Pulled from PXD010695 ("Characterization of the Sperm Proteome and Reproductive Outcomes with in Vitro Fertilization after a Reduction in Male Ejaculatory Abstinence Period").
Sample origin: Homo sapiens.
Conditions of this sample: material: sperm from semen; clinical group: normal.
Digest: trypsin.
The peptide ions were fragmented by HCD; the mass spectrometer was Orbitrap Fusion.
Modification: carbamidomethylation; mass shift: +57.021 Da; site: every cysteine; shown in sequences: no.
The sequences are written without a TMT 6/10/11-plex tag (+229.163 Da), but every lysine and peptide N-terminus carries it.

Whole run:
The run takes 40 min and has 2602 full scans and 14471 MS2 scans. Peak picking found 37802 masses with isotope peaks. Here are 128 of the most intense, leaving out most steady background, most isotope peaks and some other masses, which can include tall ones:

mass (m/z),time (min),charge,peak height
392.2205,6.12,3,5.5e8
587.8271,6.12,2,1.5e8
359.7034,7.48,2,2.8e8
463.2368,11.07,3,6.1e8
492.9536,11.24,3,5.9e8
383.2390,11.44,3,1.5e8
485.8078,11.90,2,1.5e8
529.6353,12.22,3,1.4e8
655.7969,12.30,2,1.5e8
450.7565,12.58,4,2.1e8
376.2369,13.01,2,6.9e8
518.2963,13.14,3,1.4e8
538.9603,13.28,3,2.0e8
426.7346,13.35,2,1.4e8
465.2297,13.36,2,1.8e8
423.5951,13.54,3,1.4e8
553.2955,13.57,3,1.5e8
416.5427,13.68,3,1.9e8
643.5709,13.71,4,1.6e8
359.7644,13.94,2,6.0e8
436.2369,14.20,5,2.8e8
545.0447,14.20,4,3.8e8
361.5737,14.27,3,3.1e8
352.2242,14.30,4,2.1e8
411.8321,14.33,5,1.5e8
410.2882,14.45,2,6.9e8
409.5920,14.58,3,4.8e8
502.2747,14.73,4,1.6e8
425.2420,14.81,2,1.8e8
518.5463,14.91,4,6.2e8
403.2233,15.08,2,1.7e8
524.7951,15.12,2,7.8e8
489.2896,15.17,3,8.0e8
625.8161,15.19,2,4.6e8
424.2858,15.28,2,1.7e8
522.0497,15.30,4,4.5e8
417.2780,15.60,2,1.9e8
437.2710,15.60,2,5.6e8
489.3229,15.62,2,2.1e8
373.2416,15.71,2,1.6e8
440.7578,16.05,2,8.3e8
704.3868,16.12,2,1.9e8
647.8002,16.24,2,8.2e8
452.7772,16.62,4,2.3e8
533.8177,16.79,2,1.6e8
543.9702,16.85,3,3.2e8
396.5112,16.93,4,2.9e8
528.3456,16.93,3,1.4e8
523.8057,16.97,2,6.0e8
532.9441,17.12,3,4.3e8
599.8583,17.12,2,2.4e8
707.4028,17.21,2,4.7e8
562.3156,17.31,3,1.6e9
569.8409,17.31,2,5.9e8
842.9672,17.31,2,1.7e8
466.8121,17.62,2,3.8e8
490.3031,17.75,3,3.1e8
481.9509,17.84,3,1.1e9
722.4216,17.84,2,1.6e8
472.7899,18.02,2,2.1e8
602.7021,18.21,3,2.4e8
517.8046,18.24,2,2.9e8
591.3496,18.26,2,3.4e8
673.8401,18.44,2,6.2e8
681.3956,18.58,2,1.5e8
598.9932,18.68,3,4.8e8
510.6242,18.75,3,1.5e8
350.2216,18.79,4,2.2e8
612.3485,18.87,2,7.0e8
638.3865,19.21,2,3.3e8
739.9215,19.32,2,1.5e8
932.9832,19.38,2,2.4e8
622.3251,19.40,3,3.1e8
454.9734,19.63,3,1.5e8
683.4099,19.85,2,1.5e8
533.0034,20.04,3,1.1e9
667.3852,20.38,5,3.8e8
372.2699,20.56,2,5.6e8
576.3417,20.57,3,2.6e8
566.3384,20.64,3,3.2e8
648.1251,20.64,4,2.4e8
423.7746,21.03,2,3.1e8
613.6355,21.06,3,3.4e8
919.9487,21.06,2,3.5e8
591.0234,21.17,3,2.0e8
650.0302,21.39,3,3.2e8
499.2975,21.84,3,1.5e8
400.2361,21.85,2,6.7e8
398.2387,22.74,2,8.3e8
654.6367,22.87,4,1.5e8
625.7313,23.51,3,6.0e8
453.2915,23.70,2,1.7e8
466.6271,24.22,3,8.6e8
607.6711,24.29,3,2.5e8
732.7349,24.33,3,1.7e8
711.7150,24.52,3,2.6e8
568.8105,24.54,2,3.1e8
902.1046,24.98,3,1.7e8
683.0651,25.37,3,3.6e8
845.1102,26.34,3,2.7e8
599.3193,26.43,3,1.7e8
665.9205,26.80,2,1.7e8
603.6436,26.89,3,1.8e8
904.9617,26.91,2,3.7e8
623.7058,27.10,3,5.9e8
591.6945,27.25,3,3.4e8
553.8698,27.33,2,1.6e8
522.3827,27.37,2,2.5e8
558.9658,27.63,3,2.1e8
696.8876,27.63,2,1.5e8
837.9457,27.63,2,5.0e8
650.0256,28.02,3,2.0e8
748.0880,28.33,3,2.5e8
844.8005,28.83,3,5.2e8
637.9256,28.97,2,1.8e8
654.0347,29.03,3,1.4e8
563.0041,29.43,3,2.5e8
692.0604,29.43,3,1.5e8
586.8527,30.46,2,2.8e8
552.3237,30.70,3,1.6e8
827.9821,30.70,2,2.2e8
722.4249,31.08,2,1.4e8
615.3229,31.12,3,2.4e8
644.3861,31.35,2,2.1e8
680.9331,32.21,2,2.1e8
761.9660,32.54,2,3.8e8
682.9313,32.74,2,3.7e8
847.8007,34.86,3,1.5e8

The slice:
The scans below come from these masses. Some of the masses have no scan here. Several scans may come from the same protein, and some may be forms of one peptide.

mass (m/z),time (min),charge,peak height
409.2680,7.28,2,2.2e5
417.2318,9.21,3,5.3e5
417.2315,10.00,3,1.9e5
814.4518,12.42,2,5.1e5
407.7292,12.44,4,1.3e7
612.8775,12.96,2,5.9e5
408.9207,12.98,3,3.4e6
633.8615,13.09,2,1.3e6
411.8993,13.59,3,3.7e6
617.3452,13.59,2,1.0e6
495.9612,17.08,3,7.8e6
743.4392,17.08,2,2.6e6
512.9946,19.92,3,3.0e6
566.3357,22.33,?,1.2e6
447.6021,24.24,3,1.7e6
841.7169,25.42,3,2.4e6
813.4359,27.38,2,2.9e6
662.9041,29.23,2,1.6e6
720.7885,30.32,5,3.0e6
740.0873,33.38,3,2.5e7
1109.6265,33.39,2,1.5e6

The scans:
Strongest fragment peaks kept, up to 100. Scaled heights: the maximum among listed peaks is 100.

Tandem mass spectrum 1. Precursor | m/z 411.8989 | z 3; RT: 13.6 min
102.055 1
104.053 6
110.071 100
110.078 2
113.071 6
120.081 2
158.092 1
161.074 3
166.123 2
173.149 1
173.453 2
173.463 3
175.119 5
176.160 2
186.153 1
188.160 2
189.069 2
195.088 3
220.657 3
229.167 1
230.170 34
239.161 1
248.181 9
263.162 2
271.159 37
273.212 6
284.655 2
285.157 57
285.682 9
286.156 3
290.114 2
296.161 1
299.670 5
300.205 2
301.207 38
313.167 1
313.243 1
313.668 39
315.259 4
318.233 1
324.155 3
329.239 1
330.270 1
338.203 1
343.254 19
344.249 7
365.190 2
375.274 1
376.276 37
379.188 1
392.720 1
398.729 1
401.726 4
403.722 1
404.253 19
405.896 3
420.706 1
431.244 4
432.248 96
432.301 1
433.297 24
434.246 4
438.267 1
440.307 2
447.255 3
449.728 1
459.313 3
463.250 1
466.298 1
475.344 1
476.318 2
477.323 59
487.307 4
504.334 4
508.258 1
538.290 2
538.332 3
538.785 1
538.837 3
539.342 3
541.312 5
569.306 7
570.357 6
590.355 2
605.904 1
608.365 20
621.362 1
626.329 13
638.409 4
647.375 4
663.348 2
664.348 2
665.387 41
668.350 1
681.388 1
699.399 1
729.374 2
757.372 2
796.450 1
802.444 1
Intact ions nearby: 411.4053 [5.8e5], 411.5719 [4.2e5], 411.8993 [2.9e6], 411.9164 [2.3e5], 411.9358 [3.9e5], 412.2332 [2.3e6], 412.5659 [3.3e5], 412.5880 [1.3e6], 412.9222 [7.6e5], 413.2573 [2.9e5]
Putative peptide: AMHGMTK
Confidence: confident, 99%
Protein: Probable bifunctional dTTP/UTP pyrophosphatase/methyltransferase protein (ASMTL, O95671)
Ion assignments: 104.053 imm. M | 110.071 imm. H | 161.074 internal GM-CO | 189.069 internal GM | 195.088 internal HG | 230.170 intact tag | 273.212 a1 | 285.157 b3(2+) | 301.207 b1 | 313.668 b4(2+) | 376.276 y1 | 379.188 b5(2+) | 392.720 y5-H2O(2+) | 401.726 y5(2+) | 404.253 a2 | 405.896 precursor-H2O(3+) | 420.706 b6-H2O(2+) | 432.248 b2 | 459.313 y2-H2O | 477.323 y2 | 541.312 a3 | 569.306 b3 | 590.355 y3-H2O | 608.365 y3 | 626.329 b4 | 647.375 y4-H2O | 665.387 y4 | 729.374 a5 | 757.372 b5 | 802.444 y5

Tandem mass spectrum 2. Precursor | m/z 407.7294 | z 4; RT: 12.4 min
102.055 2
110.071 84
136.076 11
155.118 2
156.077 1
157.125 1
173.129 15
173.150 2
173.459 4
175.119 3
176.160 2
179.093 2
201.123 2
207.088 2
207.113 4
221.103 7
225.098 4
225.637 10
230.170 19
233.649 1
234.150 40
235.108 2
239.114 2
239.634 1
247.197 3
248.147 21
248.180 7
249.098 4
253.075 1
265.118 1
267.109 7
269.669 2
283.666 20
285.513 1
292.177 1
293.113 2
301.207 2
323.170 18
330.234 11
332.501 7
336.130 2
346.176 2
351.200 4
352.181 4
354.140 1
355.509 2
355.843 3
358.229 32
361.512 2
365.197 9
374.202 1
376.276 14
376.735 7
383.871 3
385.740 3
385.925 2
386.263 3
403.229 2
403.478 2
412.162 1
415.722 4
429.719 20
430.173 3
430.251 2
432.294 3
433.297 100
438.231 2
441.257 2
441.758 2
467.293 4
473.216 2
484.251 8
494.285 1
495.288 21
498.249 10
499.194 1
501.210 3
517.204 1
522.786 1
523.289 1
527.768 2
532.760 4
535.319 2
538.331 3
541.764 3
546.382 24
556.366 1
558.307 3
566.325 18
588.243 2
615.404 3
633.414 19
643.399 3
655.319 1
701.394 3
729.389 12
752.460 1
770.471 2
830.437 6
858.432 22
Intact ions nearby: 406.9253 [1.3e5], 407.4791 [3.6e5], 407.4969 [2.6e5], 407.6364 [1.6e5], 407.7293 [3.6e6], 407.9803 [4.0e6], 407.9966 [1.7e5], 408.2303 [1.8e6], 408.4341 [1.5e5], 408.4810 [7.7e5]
Putative peptide: QHAYEHSLGK
Confidence: confident, 99%
Protein: Perilipin-3 (PLIN3, O60664)
Ion assignments: 102.055 imm. E | 110.071 imm. H | 136.076 imm. Y | 173.129 internal SL-CO | 201.123 internal SL | 207.088 internal HS-H2O | 207.113 internal AY-CO | 225.098 internal HS | 230.170 intact tag | 235.108 internal AY | 239.114 internal EH-CO | 239.634 b2-NH3(2+) | 248.147 b2(2+) | 249.098 internal EH-H2O | 265.118 internal YE-CO | 267.109 internal EH | 283.666 b3(2+) | 293.113 internal YE | 330.234 a1 | 332.501 b6(3+) | 336.130 internal EHS-H2O | 354.140 internal EHS | 358.229 b1 | 361.512 b7(3+) | 365.197 b4(2+) | 376.276 y1 | 376.735 y5-H2O(2+) | 385.740 y5(2+) | 403.229 precursor-H2O(4+) | 403.478 precursor-H2O(4+) isotope | 412.162 internal YEH-H2O | 429.719 b5(2+) | 430.173 internal YEH | 433.297 y2 | 441.257 y6-H2O(2+) | 441.758 y6-H2O(2+) isotope | 467.293 a2 | 495.288 b2 | 498.249 b6(2+) | 501.210 internal HAYE | 517.204 internal YEHS | 522.786 y7-H2O(2+) | 523.289 y7-H2O(2+) isotope | 532.760 b7-H2O(2+) | 538.331 a3 | 541.764 b7(2+) | 546.382 y3 | 558.307 y8-H2O(2+) | 566.325 b3 | 615.404 y4-H2O | 633.414 y4 | 701.394 a4 | 729.389 b4 | 752.460 y5-H2O | 770.471 y5 | 830.437 a5 | 858.432 b5

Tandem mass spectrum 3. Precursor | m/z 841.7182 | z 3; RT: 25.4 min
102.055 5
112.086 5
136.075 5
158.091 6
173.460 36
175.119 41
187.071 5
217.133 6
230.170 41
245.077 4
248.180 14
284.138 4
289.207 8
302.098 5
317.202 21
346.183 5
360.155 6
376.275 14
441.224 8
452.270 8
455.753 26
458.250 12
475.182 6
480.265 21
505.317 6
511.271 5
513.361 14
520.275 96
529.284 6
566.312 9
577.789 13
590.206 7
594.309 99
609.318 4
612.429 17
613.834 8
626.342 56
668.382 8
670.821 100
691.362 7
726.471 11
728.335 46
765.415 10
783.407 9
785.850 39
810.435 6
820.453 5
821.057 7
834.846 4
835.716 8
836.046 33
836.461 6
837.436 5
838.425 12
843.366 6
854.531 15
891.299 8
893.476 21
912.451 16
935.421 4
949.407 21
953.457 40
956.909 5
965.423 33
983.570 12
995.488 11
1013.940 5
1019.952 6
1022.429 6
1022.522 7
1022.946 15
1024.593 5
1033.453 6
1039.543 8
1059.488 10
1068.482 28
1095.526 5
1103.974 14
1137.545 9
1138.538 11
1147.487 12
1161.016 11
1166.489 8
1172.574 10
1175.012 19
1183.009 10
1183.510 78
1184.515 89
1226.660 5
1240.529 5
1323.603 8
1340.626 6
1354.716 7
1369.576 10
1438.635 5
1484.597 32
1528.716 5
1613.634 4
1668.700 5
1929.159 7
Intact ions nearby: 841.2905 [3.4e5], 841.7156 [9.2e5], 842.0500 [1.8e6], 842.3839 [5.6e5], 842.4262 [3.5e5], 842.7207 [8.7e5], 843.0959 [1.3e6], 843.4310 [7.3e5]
Putative peptide: SYNPFDDDGEDEGARPAPWR
Confidence: confident, 99%
Protein: Synaptosomal-associated protein 29 (SNAP29, O95721)
Ion assignments: 102.055 imm. E | 112.086 imm. R-NH3 | 136.075 imm. Y | 158.091 y1-NH3 | 175.119 y1 | 187.071 internal GE | 230.170 intact tag | 245.077 internal ED | 284.138 internal PW | 289.207 a1 | 302.098 internal DGE | 317.202 b1 | 360.155 internal PFD | 441.224 y3-NH3 | 452.270 a2 | 455.753 y8(2+) | 458.250 y3 | 475.182 internal PFDD | 480.265 b2 | 511.271 y9-H2O(2+) | 520.275 y9(2+) | 529.284 y4 | 566.312 a3 | 577.789 y10(2+) | 590.206 internal PFDDD | 594.309 b3 | 609.318 y5-NH3 | 626.342 y5 | 670.821 y12(2+) | 691.362 b4 | 728.335 y13(2+) | 765.415 y6-NH3 | 785.850 y14(2+) | 810.435 a5 | 834.846 y15-NH3(2+) | 835.716 precursor-H2O(3+) | 836.046 precursor-NH3(3+) | 838.425 b5 | 843.366 y15(2+) | 893.476 y8-NH3 | 949.407 b15(2+) | 953.457 b6 | 956.909 y17-NH3(2+) | 965.423 y17(2+) | 1022.522 y9-NH3 | 1033.453 b17(2+) | 1039.543 y9 | 1068.482 b7 | 1103.974 y19(2+) | 1137.545 y10-NH3 | 1138.538 y10-NH3 isotope | 1166.489 b8-NH3 | 1175.012 b19(2+) | 1183.510 b8 | 1184.515 b8 isotope | 1240.529 b9 | 1323.603 y12-NH3 | 1340.626 y12 | 1369.576 b10 | 1438.635 y13-NH3 | 1484.597 b11 | 1613.634 b12 | 1668.700 y15-NH3

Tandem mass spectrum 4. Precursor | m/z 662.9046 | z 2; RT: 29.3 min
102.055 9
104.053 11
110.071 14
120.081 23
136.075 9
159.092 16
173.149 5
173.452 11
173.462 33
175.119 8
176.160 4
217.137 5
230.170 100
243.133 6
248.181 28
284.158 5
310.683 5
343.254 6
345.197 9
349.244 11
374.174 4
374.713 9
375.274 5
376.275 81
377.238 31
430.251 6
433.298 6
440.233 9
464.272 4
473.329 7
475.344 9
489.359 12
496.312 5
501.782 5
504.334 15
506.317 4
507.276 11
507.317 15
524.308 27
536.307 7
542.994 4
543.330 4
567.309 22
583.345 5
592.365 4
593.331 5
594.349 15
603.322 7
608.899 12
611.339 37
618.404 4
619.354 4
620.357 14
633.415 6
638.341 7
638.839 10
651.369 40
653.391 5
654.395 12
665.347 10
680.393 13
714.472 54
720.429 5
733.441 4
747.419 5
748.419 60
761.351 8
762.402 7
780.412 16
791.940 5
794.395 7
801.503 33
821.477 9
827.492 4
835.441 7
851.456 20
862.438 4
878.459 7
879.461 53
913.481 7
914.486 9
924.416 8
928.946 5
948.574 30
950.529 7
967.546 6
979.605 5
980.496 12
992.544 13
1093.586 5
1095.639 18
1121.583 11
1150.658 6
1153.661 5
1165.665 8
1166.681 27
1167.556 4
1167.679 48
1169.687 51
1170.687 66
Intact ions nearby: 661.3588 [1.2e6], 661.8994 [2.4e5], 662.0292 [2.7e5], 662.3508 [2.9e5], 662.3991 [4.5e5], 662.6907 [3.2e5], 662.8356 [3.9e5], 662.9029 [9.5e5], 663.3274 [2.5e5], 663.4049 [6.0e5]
Putative peptide: FFSPLQK
Confidence: fairly confident, 95%
Protein: 2,4-dienoyl-CoA reductase [(3E)-enoyl-CoA-producing], mitochondrial (DECR1, Q16698)
Ion assignments: 120.081 imm. F | 230.170 intact tag | 349.244 a1 | 376.275 y1 | 377.238 b1 | 496.312 a2 | 504.334 y2 | 524.308 b2 | 583.345 a3 | 593.331 b3-H2O | 611.339 b3 | 654.395 precursor-NH3(2+) | 714.472 y4 | 801.503 y5 | 821.477 b5 | 948.574 y6

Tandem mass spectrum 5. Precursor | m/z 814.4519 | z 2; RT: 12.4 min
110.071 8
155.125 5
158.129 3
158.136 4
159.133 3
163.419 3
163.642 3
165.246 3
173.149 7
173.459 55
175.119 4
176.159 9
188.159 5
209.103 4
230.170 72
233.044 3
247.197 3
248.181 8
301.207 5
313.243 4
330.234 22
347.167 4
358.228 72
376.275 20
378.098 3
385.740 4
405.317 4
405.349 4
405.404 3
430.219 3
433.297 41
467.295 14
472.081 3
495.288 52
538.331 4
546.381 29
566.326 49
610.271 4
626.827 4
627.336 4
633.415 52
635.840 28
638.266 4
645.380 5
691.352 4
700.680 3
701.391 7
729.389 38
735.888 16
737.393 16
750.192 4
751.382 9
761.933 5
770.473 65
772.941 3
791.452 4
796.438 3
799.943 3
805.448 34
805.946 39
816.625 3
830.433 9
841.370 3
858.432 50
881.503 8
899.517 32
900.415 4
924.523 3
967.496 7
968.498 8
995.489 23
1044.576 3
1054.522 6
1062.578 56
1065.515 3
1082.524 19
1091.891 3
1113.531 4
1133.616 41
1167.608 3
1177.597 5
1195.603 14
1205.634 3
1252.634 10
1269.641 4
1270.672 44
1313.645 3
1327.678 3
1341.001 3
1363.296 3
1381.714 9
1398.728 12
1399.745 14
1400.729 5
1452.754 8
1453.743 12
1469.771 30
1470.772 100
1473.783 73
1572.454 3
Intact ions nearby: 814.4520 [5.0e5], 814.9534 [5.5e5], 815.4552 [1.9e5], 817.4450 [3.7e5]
Same neutral mass as scan 2, at another charge and at about the same time. Shared peaks include that scan's b4, b5, y1, y2, y3, y4, y5 and y5(2+).
Putative peptide: QHAYEHSLGK
Confidence: confident, 99%
Protein: Perilipin-3 (PLIN3, O60664)
Ion assignments: 110.071 imm. H | 209.103 internal HA | 230.170 intact tag | 330.234 a1 | 358.228 b1 | 376.275 y1 | 385.740 y5(2+) | 433.297 y2 | 467.295 a2 | 495.288 b2 | 538.331 a3 | 546.381 y3 | 566.326 b3 | 633.415 y4 | 635.840 y9(2+) | 701.391 a4 | 729.389 b4 | 770.473 y5 | 805.448 precursor-H2O(2+) | 805.946 precursor-NH3(2+) | 830.433 a5 | 858.432 b5 | 881.503 y6-H2O | 899.517 y6 | 967.496 a6 | 968.498 a6 isotope | 995.489 b6 | 1044.576 y7-H2O | 1054.522 a7 | 1062.578 y7 | 1082.524 b7 | 1133.616 y8 | 1167.608 a8 | 1177.597 b8-H2O | 1195.603 b8 | 1252.634 b9 | 1270.672 y9

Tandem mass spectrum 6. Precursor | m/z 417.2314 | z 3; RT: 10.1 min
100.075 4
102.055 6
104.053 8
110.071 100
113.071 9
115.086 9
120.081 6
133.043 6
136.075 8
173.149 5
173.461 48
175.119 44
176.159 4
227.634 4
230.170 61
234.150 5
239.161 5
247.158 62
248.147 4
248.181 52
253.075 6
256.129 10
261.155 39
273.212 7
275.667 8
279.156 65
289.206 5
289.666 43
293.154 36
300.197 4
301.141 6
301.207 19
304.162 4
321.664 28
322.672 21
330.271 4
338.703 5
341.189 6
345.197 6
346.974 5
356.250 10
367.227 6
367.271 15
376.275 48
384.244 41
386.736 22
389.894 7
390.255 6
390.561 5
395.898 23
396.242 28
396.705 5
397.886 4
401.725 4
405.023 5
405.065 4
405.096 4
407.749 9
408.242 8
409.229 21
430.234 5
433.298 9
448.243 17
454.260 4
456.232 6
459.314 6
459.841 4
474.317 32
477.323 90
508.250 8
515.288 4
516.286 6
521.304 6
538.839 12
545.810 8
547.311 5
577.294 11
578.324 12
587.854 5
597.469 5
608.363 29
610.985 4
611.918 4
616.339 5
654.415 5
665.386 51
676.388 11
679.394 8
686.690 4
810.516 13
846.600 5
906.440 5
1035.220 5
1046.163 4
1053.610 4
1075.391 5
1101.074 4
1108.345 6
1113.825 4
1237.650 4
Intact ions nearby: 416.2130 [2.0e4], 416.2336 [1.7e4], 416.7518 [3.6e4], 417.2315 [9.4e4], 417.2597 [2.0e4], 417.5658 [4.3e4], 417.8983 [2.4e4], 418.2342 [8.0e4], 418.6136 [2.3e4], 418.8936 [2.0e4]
Compared with scan 1, this peptide measures about 16.00 Da heavier. Shared peaks include scan 1's b1, y1, y2, y3, y4 and y5(2+). Moved by the same mass, divided by the ion's charge: scan 1's b2 to 448.243, b3(2+) to 293.154, b4(2+) to 321.664.
Putative peptide: AM(ox)HGMTK
Confidence: confident, 99%
Protein: Probable bifunctional dTTP/UTP pyrophosphatase/methyltransferase protein (ASMTL, O95671)
Ion assignments: 104.053 imm. M | 110.071 imm. H | 230.170 intact tag | 273.212 a1 | 293.154 b3(2+) | 301.207 b1 | 321.664 b4(2+) | 376.275 y1 | 384.244 b2-CH4SO | 395.898 precursor-CH4SO(3+) | 401.725 y5(2+) | 430.234 b2-H2O | 448.243 b2 | 459.314 y2-H2O | 477.323 y2 | 521.304 b3-CH4SO | 578.324 b4-CH4SO | 608.363 y3 | 665.386 y4

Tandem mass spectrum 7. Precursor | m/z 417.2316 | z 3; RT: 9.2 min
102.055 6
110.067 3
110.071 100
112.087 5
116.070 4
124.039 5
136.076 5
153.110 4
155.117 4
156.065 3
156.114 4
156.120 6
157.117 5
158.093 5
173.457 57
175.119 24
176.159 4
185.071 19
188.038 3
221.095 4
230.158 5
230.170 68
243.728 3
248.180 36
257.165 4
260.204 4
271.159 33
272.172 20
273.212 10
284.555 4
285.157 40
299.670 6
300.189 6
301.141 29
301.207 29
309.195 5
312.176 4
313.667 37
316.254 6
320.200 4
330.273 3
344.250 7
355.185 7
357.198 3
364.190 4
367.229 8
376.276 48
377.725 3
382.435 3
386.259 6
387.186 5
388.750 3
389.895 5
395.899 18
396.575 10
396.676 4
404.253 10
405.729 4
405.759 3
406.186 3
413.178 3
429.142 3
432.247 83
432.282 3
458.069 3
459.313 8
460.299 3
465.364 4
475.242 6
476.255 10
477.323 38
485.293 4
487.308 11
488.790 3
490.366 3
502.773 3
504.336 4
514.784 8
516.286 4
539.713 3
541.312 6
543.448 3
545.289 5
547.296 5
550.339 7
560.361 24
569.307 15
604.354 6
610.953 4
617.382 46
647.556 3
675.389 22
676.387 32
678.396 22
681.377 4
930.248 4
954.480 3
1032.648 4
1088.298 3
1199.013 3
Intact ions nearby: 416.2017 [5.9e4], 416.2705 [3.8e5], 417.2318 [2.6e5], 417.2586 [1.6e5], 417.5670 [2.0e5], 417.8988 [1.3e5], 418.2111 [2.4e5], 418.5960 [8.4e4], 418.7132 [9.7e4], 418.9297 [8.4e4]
The same precursor as scan 6. A modification may sit on another residue here, which would move the fragments between the two sites. The peaks in common include scan 6's b1, y1 and y2.
Putative peptide: AMHGM(ox)TK
Confidence: confident, 99%
Protein: Probable bifunctional dTTP/UTP pyrophosphatase/methyltransferase protein (ASMTL, O95671)
Ion assignments: 110.071 imm. H | 230.158 y2-H2O(2+) | 230.170 intact tag | 273.212 a1 | 285.157 b3(2+) | 301.207 b1 | 313.667 b4(2+) | 376.276 y1 | 387.186 b5(2+) | 395.899 precursor-CH4SO(3+) | 404.253 a2 | 432.247 b2 | 459.313 y2-H2O | 460.299 y2-NH3 | 475.242 y6(2+) | 477.323 y2 | 541.312 a3 | 560.361 y3-CH4SO | 569.307 b3 | 617.382 y4-CH4SO | 681.377 y4

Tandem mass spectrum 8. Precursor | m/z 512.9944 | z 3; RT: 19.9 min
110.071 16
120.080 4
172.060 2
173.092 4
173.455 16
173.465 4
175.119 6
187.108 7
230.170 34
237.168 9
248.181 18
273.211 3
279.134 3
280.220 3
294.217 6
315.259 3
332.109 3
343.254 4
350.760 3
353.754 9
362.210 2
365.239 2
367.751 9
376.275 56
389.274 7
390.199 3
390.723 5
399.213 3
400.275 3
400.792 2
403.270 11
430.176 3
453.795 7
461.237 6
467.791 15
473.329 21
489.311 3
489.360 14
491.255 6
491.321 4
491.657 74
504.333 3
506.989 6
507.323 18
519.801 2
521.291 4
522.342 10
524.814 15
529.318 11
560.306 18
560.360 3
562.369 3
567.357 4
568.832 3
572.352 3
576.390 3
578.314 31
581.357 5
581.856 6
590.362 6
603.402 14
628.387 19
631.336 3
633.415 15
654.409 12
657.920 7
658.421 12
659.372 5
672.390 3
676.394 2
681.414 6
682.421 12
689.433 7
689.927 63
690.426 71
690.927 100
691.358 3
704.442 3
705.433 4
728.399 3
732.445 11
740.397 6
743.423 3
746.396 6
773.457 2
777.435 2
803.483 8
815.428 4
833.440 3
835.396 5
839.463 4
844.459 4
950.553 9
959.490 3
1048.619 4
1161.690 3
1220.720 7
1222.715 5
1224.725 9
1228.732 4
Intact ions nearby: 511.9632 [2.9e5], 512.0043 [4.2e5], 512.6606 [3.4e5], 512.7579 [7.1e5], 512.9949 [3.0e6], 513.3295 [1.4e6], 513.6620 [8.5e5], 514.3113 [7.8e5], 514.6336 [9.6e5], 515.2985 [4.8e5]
Putative peptide: KFAENLK
Confidence: confident, 99%
Protein: Hydroxyacyl-coenzyme A dehydrogenase, mitochondrial (HADH, Q16836)
Ion assignments: 120.080 imm. F | 230.170 intact tag | 294.217 b1(2+) | 367.751 b2(2+) | 376.275 y1 | 403.270 b3(2+) | 467.791 b4(2+) | 489.360 y2 | 506.989 precursor-H2O(3+) | 507.323 precursor-NH3(3+) | 524.814 b5(2+) | 572.352 b6-H2O(2+) | 581.357 b6(2+) | 581.856 b6(2+) isotope | 603.402 y3 | 732.445 y4 | 803.483 y5 | 950.553 y6 | 1048.619 b5

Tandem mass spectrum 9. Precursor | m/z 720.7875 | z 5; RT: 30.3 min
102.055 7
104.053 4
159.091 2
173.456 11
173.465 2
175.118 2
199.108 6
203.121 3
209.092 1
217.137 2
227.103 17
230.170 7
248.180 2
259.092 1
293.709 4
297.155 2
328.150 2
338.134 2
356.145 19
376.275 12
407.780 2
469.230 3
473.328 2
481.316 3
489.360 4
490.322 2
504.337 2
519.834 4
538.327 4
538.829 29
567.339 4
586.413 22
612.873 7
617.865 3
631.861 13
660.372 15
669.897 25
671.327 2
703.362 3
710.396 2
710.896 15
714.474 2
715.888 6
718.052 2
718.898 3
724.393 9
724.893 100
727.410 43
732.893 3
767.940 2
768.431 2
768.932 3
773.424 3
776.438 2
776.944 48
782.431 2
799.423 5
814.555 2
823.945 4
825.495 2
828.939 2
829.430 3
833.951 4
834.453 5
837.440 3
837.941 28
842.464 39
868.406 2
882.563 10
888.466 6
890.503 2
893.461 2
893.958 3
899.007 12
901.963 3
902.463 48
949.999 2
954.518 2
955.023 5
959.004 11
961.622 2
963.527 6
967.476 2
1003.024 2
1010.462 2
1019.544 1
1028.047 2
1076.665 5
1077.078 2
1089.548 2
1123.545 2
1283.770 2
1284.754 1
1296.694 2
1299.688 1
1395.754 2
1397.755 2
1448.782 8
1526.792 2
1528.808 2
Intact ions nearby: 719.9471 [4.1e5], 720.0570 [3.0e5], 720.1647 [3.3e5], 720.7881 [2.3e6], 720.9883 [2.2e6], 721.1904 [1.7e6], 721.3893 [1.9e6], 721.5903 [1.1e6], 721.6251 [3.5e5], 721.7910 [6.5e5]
Putative peptide: KLNFN(deam)GEGEPEELMVDNWRPAQPLK
Confidence: confident, 99%
Protein: Carbonic anhydrase 2 (CA2, P00918)
Ion assignments: 102.055 imm. E | 104.053 imm. M | 159.091 imm. W | 199.108 internal EP-CO | 209.092 internal EP-H2O | 227.103 internal EP | 230.170 intact tag | 259.092 internal EE | 293.709 y3(2+) | 297.155 internal PAQ | 338.134 internal EPE-H2O | 356.145 internal EPE | 376.275 y1 | 407.780 b3(2+) | 469.230 internal PEEL | 481.316 b4(2+) | 489.360 y2 | 519.834 y7(2+) | 538.829 b5(2+) | 567.339 b6(2+) | 586.413 y3 | 612.873 y8(2+) | 631.861 b7(2+) | 660.372 b8(2+) | 669.897 y9(2+) | 714.474 y4 | 715.888 b9-H2O(2+) | 718.052 y16(3+) | 718.898 y10-NH3(2+) | 724.893 b9(2+) | 727.410 y10(2+) | 767.940 y11-H2O(2+) | 768.431 y11-NH3(2+) | 768.932 y11-NH3(2+) isotope | 773.424 b10(2+) | 776.944 y11(2+) | 814.555 b3 | 828.939 b11-H2O(2+) | 829.430 b11-NH3(2+) | 833.951 y12-NH3(2+) | 834.453 y12-NH3(2+) isotope | 837.941 b11(2+) | 842.464 y12(2+) | 882.563 y6 | 893.461 b12-H2O(2+) | 893.958 b12-H2O(2+) isotope | 899.007 y13(2+) | 902.463 b12(2+) | 949.999 b13-H2O(2+) | 954.518 y14-H2O(2+) | 955.023 y14-NH3(2+) | 959.004 b13(2+) | 961.622 b4 | 963.527 y14(2+) | 967.476 y23(3+) | 1019.544 y15-NH3(2+) | 1028.047 y15(2+) | 1448.782 b9 | 1528.808 b10-NH3

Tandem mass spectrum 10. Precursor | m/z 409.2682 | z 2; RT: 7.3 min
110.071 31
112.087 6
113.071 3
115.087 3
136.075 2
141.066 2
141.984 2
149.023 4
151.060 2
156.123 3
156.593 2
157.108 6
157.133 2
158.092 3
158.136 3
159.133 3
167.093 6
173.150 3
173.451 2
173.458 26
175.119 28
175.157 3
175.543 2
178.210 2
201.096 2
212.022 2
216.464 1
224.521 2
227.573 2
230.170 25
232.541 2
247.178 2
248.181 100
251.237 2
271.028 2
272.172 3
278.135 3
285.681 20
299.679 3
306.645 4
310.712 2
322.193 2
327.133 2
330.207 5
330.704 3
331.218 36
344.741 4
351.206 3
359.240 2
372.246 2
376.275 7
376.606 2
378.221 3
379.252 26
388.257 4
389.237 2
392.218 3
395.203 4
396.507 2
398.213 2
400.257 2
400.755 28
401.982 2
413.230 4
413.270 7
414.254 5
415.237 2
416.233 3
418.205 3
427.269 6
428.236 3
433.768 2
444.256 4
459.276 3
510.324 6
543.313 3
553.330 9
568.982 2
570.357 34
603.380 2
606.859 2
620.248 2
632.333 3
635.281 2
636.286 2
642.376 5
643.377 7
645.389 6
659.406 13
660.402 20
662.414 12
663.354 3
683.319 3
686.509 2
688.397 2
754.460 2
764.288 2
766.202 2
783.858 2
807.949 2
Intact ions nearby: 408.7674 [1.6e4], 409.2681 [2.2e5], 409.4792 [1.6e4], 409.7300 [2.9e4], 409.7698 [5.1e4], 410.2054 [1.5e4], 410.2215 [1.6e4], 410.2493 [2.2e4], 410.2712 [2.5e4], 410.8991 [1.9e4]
Putative peptide: unidentified

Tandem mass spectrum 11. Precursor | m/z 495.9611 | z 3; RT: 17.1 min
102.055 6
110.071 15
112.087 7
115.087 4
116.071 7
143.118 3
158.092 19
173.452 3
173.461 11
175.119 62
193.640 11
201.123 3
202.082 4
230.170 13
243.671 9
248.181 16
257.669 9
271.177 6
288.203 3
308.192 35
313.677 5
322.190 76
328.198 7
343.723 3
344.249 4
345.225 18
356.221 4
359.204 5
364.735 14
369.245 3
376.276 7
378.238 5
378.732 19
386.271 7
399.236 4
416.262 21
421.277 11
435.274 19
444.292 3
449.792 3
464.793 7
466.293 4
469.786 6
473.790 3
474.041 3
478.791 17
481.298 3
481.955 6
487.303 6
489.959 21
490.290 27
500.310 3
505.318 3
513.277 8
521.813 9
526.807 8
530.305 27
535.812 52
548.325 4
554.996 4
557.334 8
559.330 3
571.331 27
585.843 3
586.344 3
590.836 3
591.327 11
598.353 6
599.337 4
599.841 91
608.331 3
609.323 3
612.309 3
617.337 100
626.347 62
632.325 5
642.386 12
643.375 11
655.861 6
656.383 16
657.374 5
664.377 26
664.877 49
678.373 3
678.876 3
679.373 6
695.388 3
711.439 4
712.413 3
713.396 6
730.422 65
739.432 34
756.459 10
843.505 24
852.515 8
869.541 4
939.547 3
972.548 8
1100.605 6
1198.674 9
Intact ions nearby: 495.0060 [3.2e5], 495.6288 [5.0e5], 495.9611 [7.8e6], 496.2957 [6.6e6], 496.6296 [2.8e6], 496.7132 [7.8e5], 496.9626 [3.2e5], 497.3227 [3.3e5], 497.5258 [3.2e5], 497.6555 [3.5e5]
Putative peptide: RQEILSNAGLR
Confidence: confident, 99%
Protein: Probable bifunctional dTTP/UTP pyrophosphatase/methyltransferase protein (ASMTL, O95671)
Ion assignments: 102.055 imm. E | 112.087 imm. R-NH3 | 158.092 y1-NH3 | 175.119 y1 | 193.640 b1(2+) | 201.123 internal LS | 202.082 internal SN | 230.170 intact tag | 257.669 b2(2+) | 271.177 y2-NH3 | 288.203 y2 | 313.677 b3-NH3(2+) | 322.190 b3(2+) | 328.198 y3-NH3 | 345.225 y3 | 356.221 internal EIL | 378.732 b4(2+) | 386.271 b1 | 399.236 y4-NH3 | 416.262 y4 | 435.274 b5(2+) | 469.786 b6-H2O(2+) | 478.791 b6(2+) | 489.959 precursor-H2O(3+) | 490.290 precursor-NH3(3+) | 513.277 y5-NH3 | 526.807 b7-H2O(2+) | 530.305 y5 | 535.812 b7(2+) | 571.331 b8(2+) | 590.836 b9-H2O(2+) | 591.327 b9-NH3(2+) | 599.841 b9(2+) | 617.337 y6 | 626.347 b3-NH3 | 643.375 b3 | 656.383 b10(2+) | 712.413 y7-H2O | 713.396 y7-NH3 | 730.422 y7 | 739.432 b4-NH3 | 756.459 b4 | 843.505 y8 | 852.515 b5-NH3 | 869.541 b5 | 939.547 b6-NH3 | 972.548 y9 | 1100.605 y10 | 1198.674 b9

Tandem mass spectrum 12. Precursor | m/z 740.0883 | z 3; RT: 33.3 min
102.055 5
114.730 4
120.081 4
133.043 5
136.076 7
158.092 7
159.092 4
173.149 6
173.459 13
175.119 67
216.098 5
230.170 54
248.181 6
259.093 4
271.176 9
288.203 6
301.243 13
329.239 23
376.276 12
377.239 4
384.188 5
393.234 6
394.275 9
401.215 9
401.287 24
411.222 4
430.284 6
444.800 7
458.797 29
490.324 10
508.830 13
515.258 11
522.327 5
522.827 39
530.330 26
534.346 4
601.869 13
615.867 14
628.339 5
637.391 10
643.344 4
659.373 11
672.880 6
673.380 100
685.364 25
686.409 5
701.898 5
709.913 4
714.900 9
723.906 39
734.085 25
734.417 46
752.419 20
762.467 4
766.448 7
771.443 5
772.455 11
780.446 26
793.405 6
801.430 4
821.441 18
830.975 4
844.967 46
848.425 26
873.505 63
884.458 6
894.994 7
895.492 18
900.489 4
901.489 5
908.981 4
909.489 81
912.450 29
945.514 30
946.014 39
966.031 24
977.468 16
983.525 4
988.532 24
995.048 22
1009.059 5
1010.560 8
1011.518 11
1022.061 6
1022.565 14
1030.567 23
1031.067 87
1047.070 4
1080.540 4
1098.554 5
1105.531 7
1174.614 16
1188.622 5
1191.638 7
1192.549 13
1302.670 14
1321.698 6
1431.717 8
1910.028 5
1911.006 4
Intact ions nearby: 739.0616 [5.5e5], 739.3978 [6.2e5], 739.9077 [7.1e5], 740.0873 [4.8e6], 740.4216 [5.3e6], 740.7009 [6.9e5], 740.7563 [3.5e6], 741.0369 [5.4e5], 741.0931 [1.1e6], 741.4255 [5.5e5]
Putative peptide: VTKEQWDTIEELIR
Confidence: confident, 99%
Protein: 2,4-dienoyl-CoA reductase [(3E)-enoyl-CoA-producing], mitochondrial (DECR1, Q16698)
Ion assignments: 102.055 imm. E | 158.092 y1-NH3 | 159.092 imm. W | 175.119 y1 | 230.170 intact tag | 259.093 internal EE | 271.176 y2-NH3 | 288.203 y2 | 301.243 a1 | 329.239 b1 | 394.275 b3(2+) | 401.287 y3 | 430.284 b2 | 458.797 b4(2+) | 522.827 b5(2+) | 530.330 y4 | 615.867 b6(2+) | 659.373 y5 | 673.380 b7(2+) | 714.900 b8-H2O(2+) | 723.906 b8(2+) | 734.085 precursor-H2O(3+) | 734.417 precursor-NH3(3+) | 771.443 b9-H2O(2+) | 772.455 y6 | 780.446 b9(2+) | 844.967 b10(2+) | 873.505 y7 | 894.994 y12(2+) | 900.489 b11-H2O(2+) | 909.489 b11(2+) | 945.514 y13(2+) | 946.014 y13(2+) isotope | 966.031 b12(2+) | 988.532 y8 | 1022.565 b13(2+) | 1174.614 y9 | 1302.670 y10 | 1431.717 y11

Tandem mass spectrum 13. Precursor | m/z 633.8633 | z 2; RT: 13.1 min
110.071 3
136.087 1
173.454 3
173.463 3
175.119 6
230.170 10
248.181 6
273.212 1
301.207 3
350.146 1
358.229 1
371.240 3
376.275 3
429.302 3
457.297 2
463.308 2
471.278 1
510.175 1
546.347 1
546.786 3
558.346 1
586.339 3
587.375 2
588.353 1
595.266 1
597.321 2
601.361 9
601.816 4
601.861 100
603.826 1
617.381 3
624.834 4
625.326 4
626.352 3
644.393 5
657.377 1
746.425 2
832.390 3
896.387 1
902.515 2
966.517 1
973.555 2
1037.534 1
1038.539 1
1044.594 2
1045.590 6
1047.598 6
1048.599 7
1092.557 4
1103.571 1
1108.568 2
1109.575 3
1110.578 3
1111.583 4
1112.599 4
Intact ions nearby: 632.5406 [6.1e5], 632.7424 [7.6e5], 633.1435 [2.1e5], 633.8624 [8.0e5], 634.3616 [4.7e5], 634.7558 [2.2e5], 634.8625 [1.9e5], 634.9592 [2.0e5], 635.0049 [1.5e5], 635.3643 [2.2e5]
Putative peptide: AGVEAM(ox)SK
Confidence: fairly confident, 90%
Protein: 2,4-dienoyl-CoA reductase [(3E)-enoyl-CoA-producing], mitochondrial (DECR1, Q16698)
Ion assignments: 230.170 intact tag | 273.212 a1 | 301.207 b1 | 358.229 b2 | 376.275 y1 | 429.302 a3 | 457.297 b3 | 463.308 y2 | 546.347 y3-CH4SO | 558.346 a4 | 586.339 b4 | 601.861 precursor-CH4SO(2+) | 617.381 y4-CH4SO | 657.377 b5 | 746.425 y5-CH4SO | 902.515 y7-CH4SO | 966.517 y7

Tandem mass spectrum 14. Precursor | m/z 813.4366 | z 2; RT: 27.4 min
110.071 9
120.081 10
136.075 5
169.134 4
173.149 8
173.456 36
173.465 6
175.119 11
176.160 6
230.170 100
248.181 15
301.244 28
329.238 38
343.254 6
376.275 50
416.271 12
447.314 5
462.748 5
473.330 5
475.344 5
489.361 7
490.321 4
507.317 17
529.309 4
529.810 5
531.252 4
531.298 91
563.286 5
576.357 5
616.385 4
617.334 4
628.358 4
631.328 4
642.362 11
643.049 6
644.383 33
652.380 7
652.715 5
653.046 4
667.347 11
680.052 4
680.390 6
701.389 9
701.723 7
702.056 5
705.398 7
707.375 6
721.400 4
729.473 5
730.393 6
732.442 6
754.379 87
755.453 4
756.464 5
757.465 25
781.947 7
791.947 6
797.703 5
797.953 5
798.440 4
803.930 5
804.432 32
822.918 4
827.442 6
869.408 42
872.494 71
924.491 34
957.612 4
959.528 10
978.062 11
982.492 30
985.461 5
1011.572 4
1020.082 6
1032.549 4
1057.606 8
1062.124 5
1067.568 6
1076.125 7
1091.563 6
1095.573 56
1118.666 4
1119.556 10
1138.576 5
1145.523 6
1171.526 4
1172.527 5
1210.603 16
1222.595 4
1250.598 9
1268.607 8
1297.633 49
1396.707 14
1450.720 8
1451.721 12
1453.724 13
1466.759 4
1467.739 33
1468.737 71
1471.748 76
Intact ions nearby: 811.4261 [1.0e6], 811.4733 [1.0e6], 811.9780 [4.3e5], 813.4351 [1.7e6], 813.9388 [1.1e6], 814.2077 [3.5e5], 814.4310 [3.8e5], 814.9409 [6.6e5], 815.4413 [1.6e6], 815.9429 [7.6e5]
Putative peptide: VSRCQVCMK
Confidence: tentative, 40%
Lower-ranked matches: something else, tentative, 60%
Protein: Collagen alpha-6(IV) chain (COL4A6, Q14031), if the peptide is right
Ion assignments: 230.170 intact tag | 301.244 a1 | 329.238 b1 | 376.275 y1 | 416.271 b2 | 507.317 y2 | 667.347 y3 | 804.432 precursor-H2O(2+) | 959.528 b6 | 1091.563 a7 | 1119.556 b7 | 1210.603 y7 | 1250.598 b8 | 1297.633 y8

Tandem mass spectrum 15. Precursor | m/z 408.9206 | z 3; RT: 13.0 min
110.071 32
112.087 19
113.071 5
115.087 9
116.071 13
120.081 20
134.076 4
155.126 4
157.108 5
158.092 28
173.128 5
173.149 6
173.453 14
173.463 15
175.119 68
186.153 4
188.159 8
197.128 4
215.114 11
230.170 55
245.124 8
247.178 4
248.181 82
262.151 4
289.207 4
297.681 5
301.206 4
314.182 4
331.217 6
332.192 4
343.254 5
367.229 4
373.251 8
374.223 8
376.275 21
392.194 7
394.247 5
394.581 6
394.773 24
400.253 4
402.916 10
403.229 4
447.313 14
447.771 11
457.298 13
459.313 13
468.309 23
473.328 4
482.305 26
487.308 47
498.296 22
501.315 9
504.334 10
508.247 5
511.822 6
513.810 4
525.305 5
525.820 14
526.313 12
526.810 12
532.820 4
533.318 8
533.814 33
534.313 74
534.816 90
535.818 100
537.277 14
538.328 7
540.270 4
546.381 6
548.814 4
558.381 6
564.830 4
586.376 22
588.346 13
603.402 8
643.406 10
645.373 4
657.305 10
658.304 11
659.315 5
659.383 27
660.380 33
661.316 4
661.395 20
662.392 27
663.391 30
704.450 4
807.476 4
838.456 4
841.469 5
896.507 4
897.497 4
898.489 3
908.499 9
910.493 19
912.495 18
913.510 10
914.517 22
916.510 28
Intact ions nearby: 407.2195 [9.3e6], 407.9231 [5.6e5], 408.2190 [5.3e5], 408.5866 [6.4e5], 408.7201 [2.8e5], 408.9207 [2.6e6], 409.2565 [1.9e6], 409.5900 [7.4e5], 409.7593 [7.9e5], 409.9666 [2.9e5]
Putative peptide: TKGAFSR
Confidence: fairly confident, 95%
Protein: 2,4-dienoyl-CoA reductase [(3E)-enoyl-CoA-producing], mitochondrial (DECR1, Q16698)
Ion assignments: 112.087 imm. R-NH3 | 120.081 imm. F | 157.108 y1-H2O | 158.092 y1-NH3 | 175.119 y1 | 230.170 intact tag | 245.124 y2-NH3 | 262.151 y2 | 331.217 b1 | 373.251 b3(2+) | 392.194 y3-NH3 | 400.253 b4-NH3(2+) | 402.916 precursor-H2O(3+) | 447.771 y6(2+) | 482.305 b5(2+) | 525.820 b6(2+) | 537.277 y5

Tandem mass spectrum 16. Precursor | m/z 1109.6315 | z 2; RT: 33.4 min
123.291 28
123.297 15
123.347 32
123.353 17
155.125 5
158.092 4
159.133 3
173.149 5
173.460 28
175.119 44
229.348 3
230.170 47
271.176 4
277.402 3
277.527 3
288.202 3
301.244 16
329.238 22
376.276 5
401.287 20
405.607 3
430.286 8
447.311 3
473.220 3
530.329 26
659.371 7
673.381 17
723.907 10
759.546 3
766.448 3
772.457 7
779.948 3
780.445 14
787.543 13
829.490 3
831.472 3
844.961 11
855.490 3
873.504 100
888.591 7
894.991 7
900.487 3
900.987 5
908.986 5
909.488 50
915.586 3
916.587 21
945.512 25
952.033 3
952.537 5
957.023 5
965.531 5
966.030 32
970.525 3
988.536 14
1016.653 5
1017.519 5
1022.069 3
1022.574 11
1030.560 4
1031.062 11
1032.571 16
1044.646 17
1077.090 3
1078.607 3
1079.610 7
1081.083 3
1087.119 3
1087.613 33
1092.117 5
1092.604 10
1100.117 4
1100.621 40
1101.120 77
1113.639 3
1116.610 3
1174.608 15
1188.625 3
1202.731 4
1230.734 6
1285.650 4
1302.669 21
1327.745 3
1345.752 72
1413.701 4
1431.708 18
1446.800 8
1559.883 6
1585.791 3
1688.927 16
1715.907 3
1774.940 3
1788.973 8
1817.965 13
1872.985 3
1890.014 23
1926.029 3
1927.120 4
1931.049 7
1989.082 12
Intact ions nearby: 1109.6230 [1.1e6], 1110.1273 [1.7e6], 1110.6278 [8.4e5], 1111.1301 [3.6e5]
Same neutral mass as scan 12, in a different charge state and at about the same time. The peaks in common include scan 12's y6, y7, y8, y9, y10, y11, y12(2+) and y13(2+).
Putative peptide: VTKEQWDTIEELIR
Confidence: confident, 99%
Protein: 2,4-dienoyl-CoA reductase [(3E)-enoyl-CoA-producing], mitochondrial (DECR1, Q16698)
Ion assignments: 158.092 y1-NH3 | 175.119 y1 | 230.170 intact tag | 271.176 y2-NH3 | 288.202 y2 | 301.244 a1 | 329.238 b1 | 401.287 y3 | 430.286 b2 | 530.329 y4 | 659.371 y5 | 673.381 b7(2+) | 723.907 b8(2+) | 759.546 a3 | 772.457 y6 | 780.445 b9(2+) | 787.543 b3 | 844.961 b10(2+) | 855.490 y7-H2O | 873.504 y7 | 888.591 a4 | 894.991 y12(2+) | 900.487 b11-H2O(2+) | 900.987 b11-H2O(2+) isotope | 909.488 b11(2+) | 916.587 b4 | 945.512 y13(2+) | 957.023 b12-H2O(2+) | 966.030 b12(2+) | 970.525 y8-H2O | 988.536 y8 | 1016.653 a5 | 1022.574 b13(2+) | 1044.646 b5 | 1100.621 precursor-H2O(2+) | 1101.120 precursor-NH3(2+) | 1174.608 y9 | 1202.731 a6 | 1230.734 b6 | 1285.650 y10-NH3 | 1302.669 y10 | 1327.745 b7-H2O | 1345.752 b7 | 1413.701 y11-H2O | 1431.708 y11 | 1446.800 b8 | 1559.883 b9 | 1688.927 b10 | 1788.973 y12 | 1817.965 b11 | 1872.985 y13-NH3 | 1890.014 y13 | 1931.049 b12

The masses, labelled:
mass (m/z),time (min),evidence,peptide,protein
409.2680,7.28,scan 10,not assigned,-
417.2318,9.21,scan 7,AMHGM(ox)TK,ASMTL
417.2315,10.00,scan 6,AM(ox)HGMTK,ASMTL
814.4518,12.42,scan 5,QHAYEHSLGK,PLIN3
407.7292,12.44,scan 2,QHAYEHSLGK,PLIN3
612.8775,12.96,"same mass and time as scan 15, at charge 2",TKGAFSR,DECR1
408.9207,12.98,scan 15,TKGAFSR,DECR1
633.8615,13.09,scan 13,AGVEAM(ox)SK,DECR1
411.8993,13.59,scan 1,AMHGMTK,ASMTL
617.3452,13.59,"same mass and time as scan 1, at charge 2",AMHGMTK,ASMTL
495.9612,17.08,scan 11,RQEILSNAGLR,ASMTL
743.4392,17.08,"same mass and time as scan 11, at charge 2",RQEILSNAGLR,ASMTL
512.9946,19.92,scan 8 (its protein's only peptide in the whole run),KFAENLK,HADH (rests on one peptide)
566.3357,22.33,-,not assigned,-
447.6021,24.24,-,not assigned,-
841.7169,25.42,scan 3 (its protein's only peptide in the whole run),SYNPFDDDGEDEGARPAPWR,SNAP29 (rests on one peptide)
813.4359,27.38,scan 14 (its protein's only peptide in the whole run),VSRCQVCMK (only a guess),"COL4A6, if the peptide is right (rests on one peptide)"
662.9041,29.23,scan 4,FFSPLQK,DECR1
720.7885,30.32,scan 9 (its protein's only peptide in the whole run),KLNFN(deam)GEGEPEELMVDNWRPAQPLK,CA2 (rests on one peptide)
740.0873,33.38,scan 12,VTKEQWDTIEELIR,DECR1
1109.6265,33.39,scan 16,VTKEQWDTIEELIR,DECR1

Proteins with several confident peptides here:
- Scans 1, 6, 7 and 11: 2 peptides of Probable bifunctional dTTP/UTP pyrophosphatase/methyltransferase protein (ASMTL, O95671). These scans cover residues 24-34 and 431-437 of its 621 residues.
- Scans 4, 12, 13, 15 and 16: 4 peptides of 2,4-dienoyl-CoA reductase [(3E)-enoyl-CoA-producing], mitochondrial (DECR1, Q16698). These scans cover residues 43-49, 215-222, 245-251 and 317-330 of its 335 residues.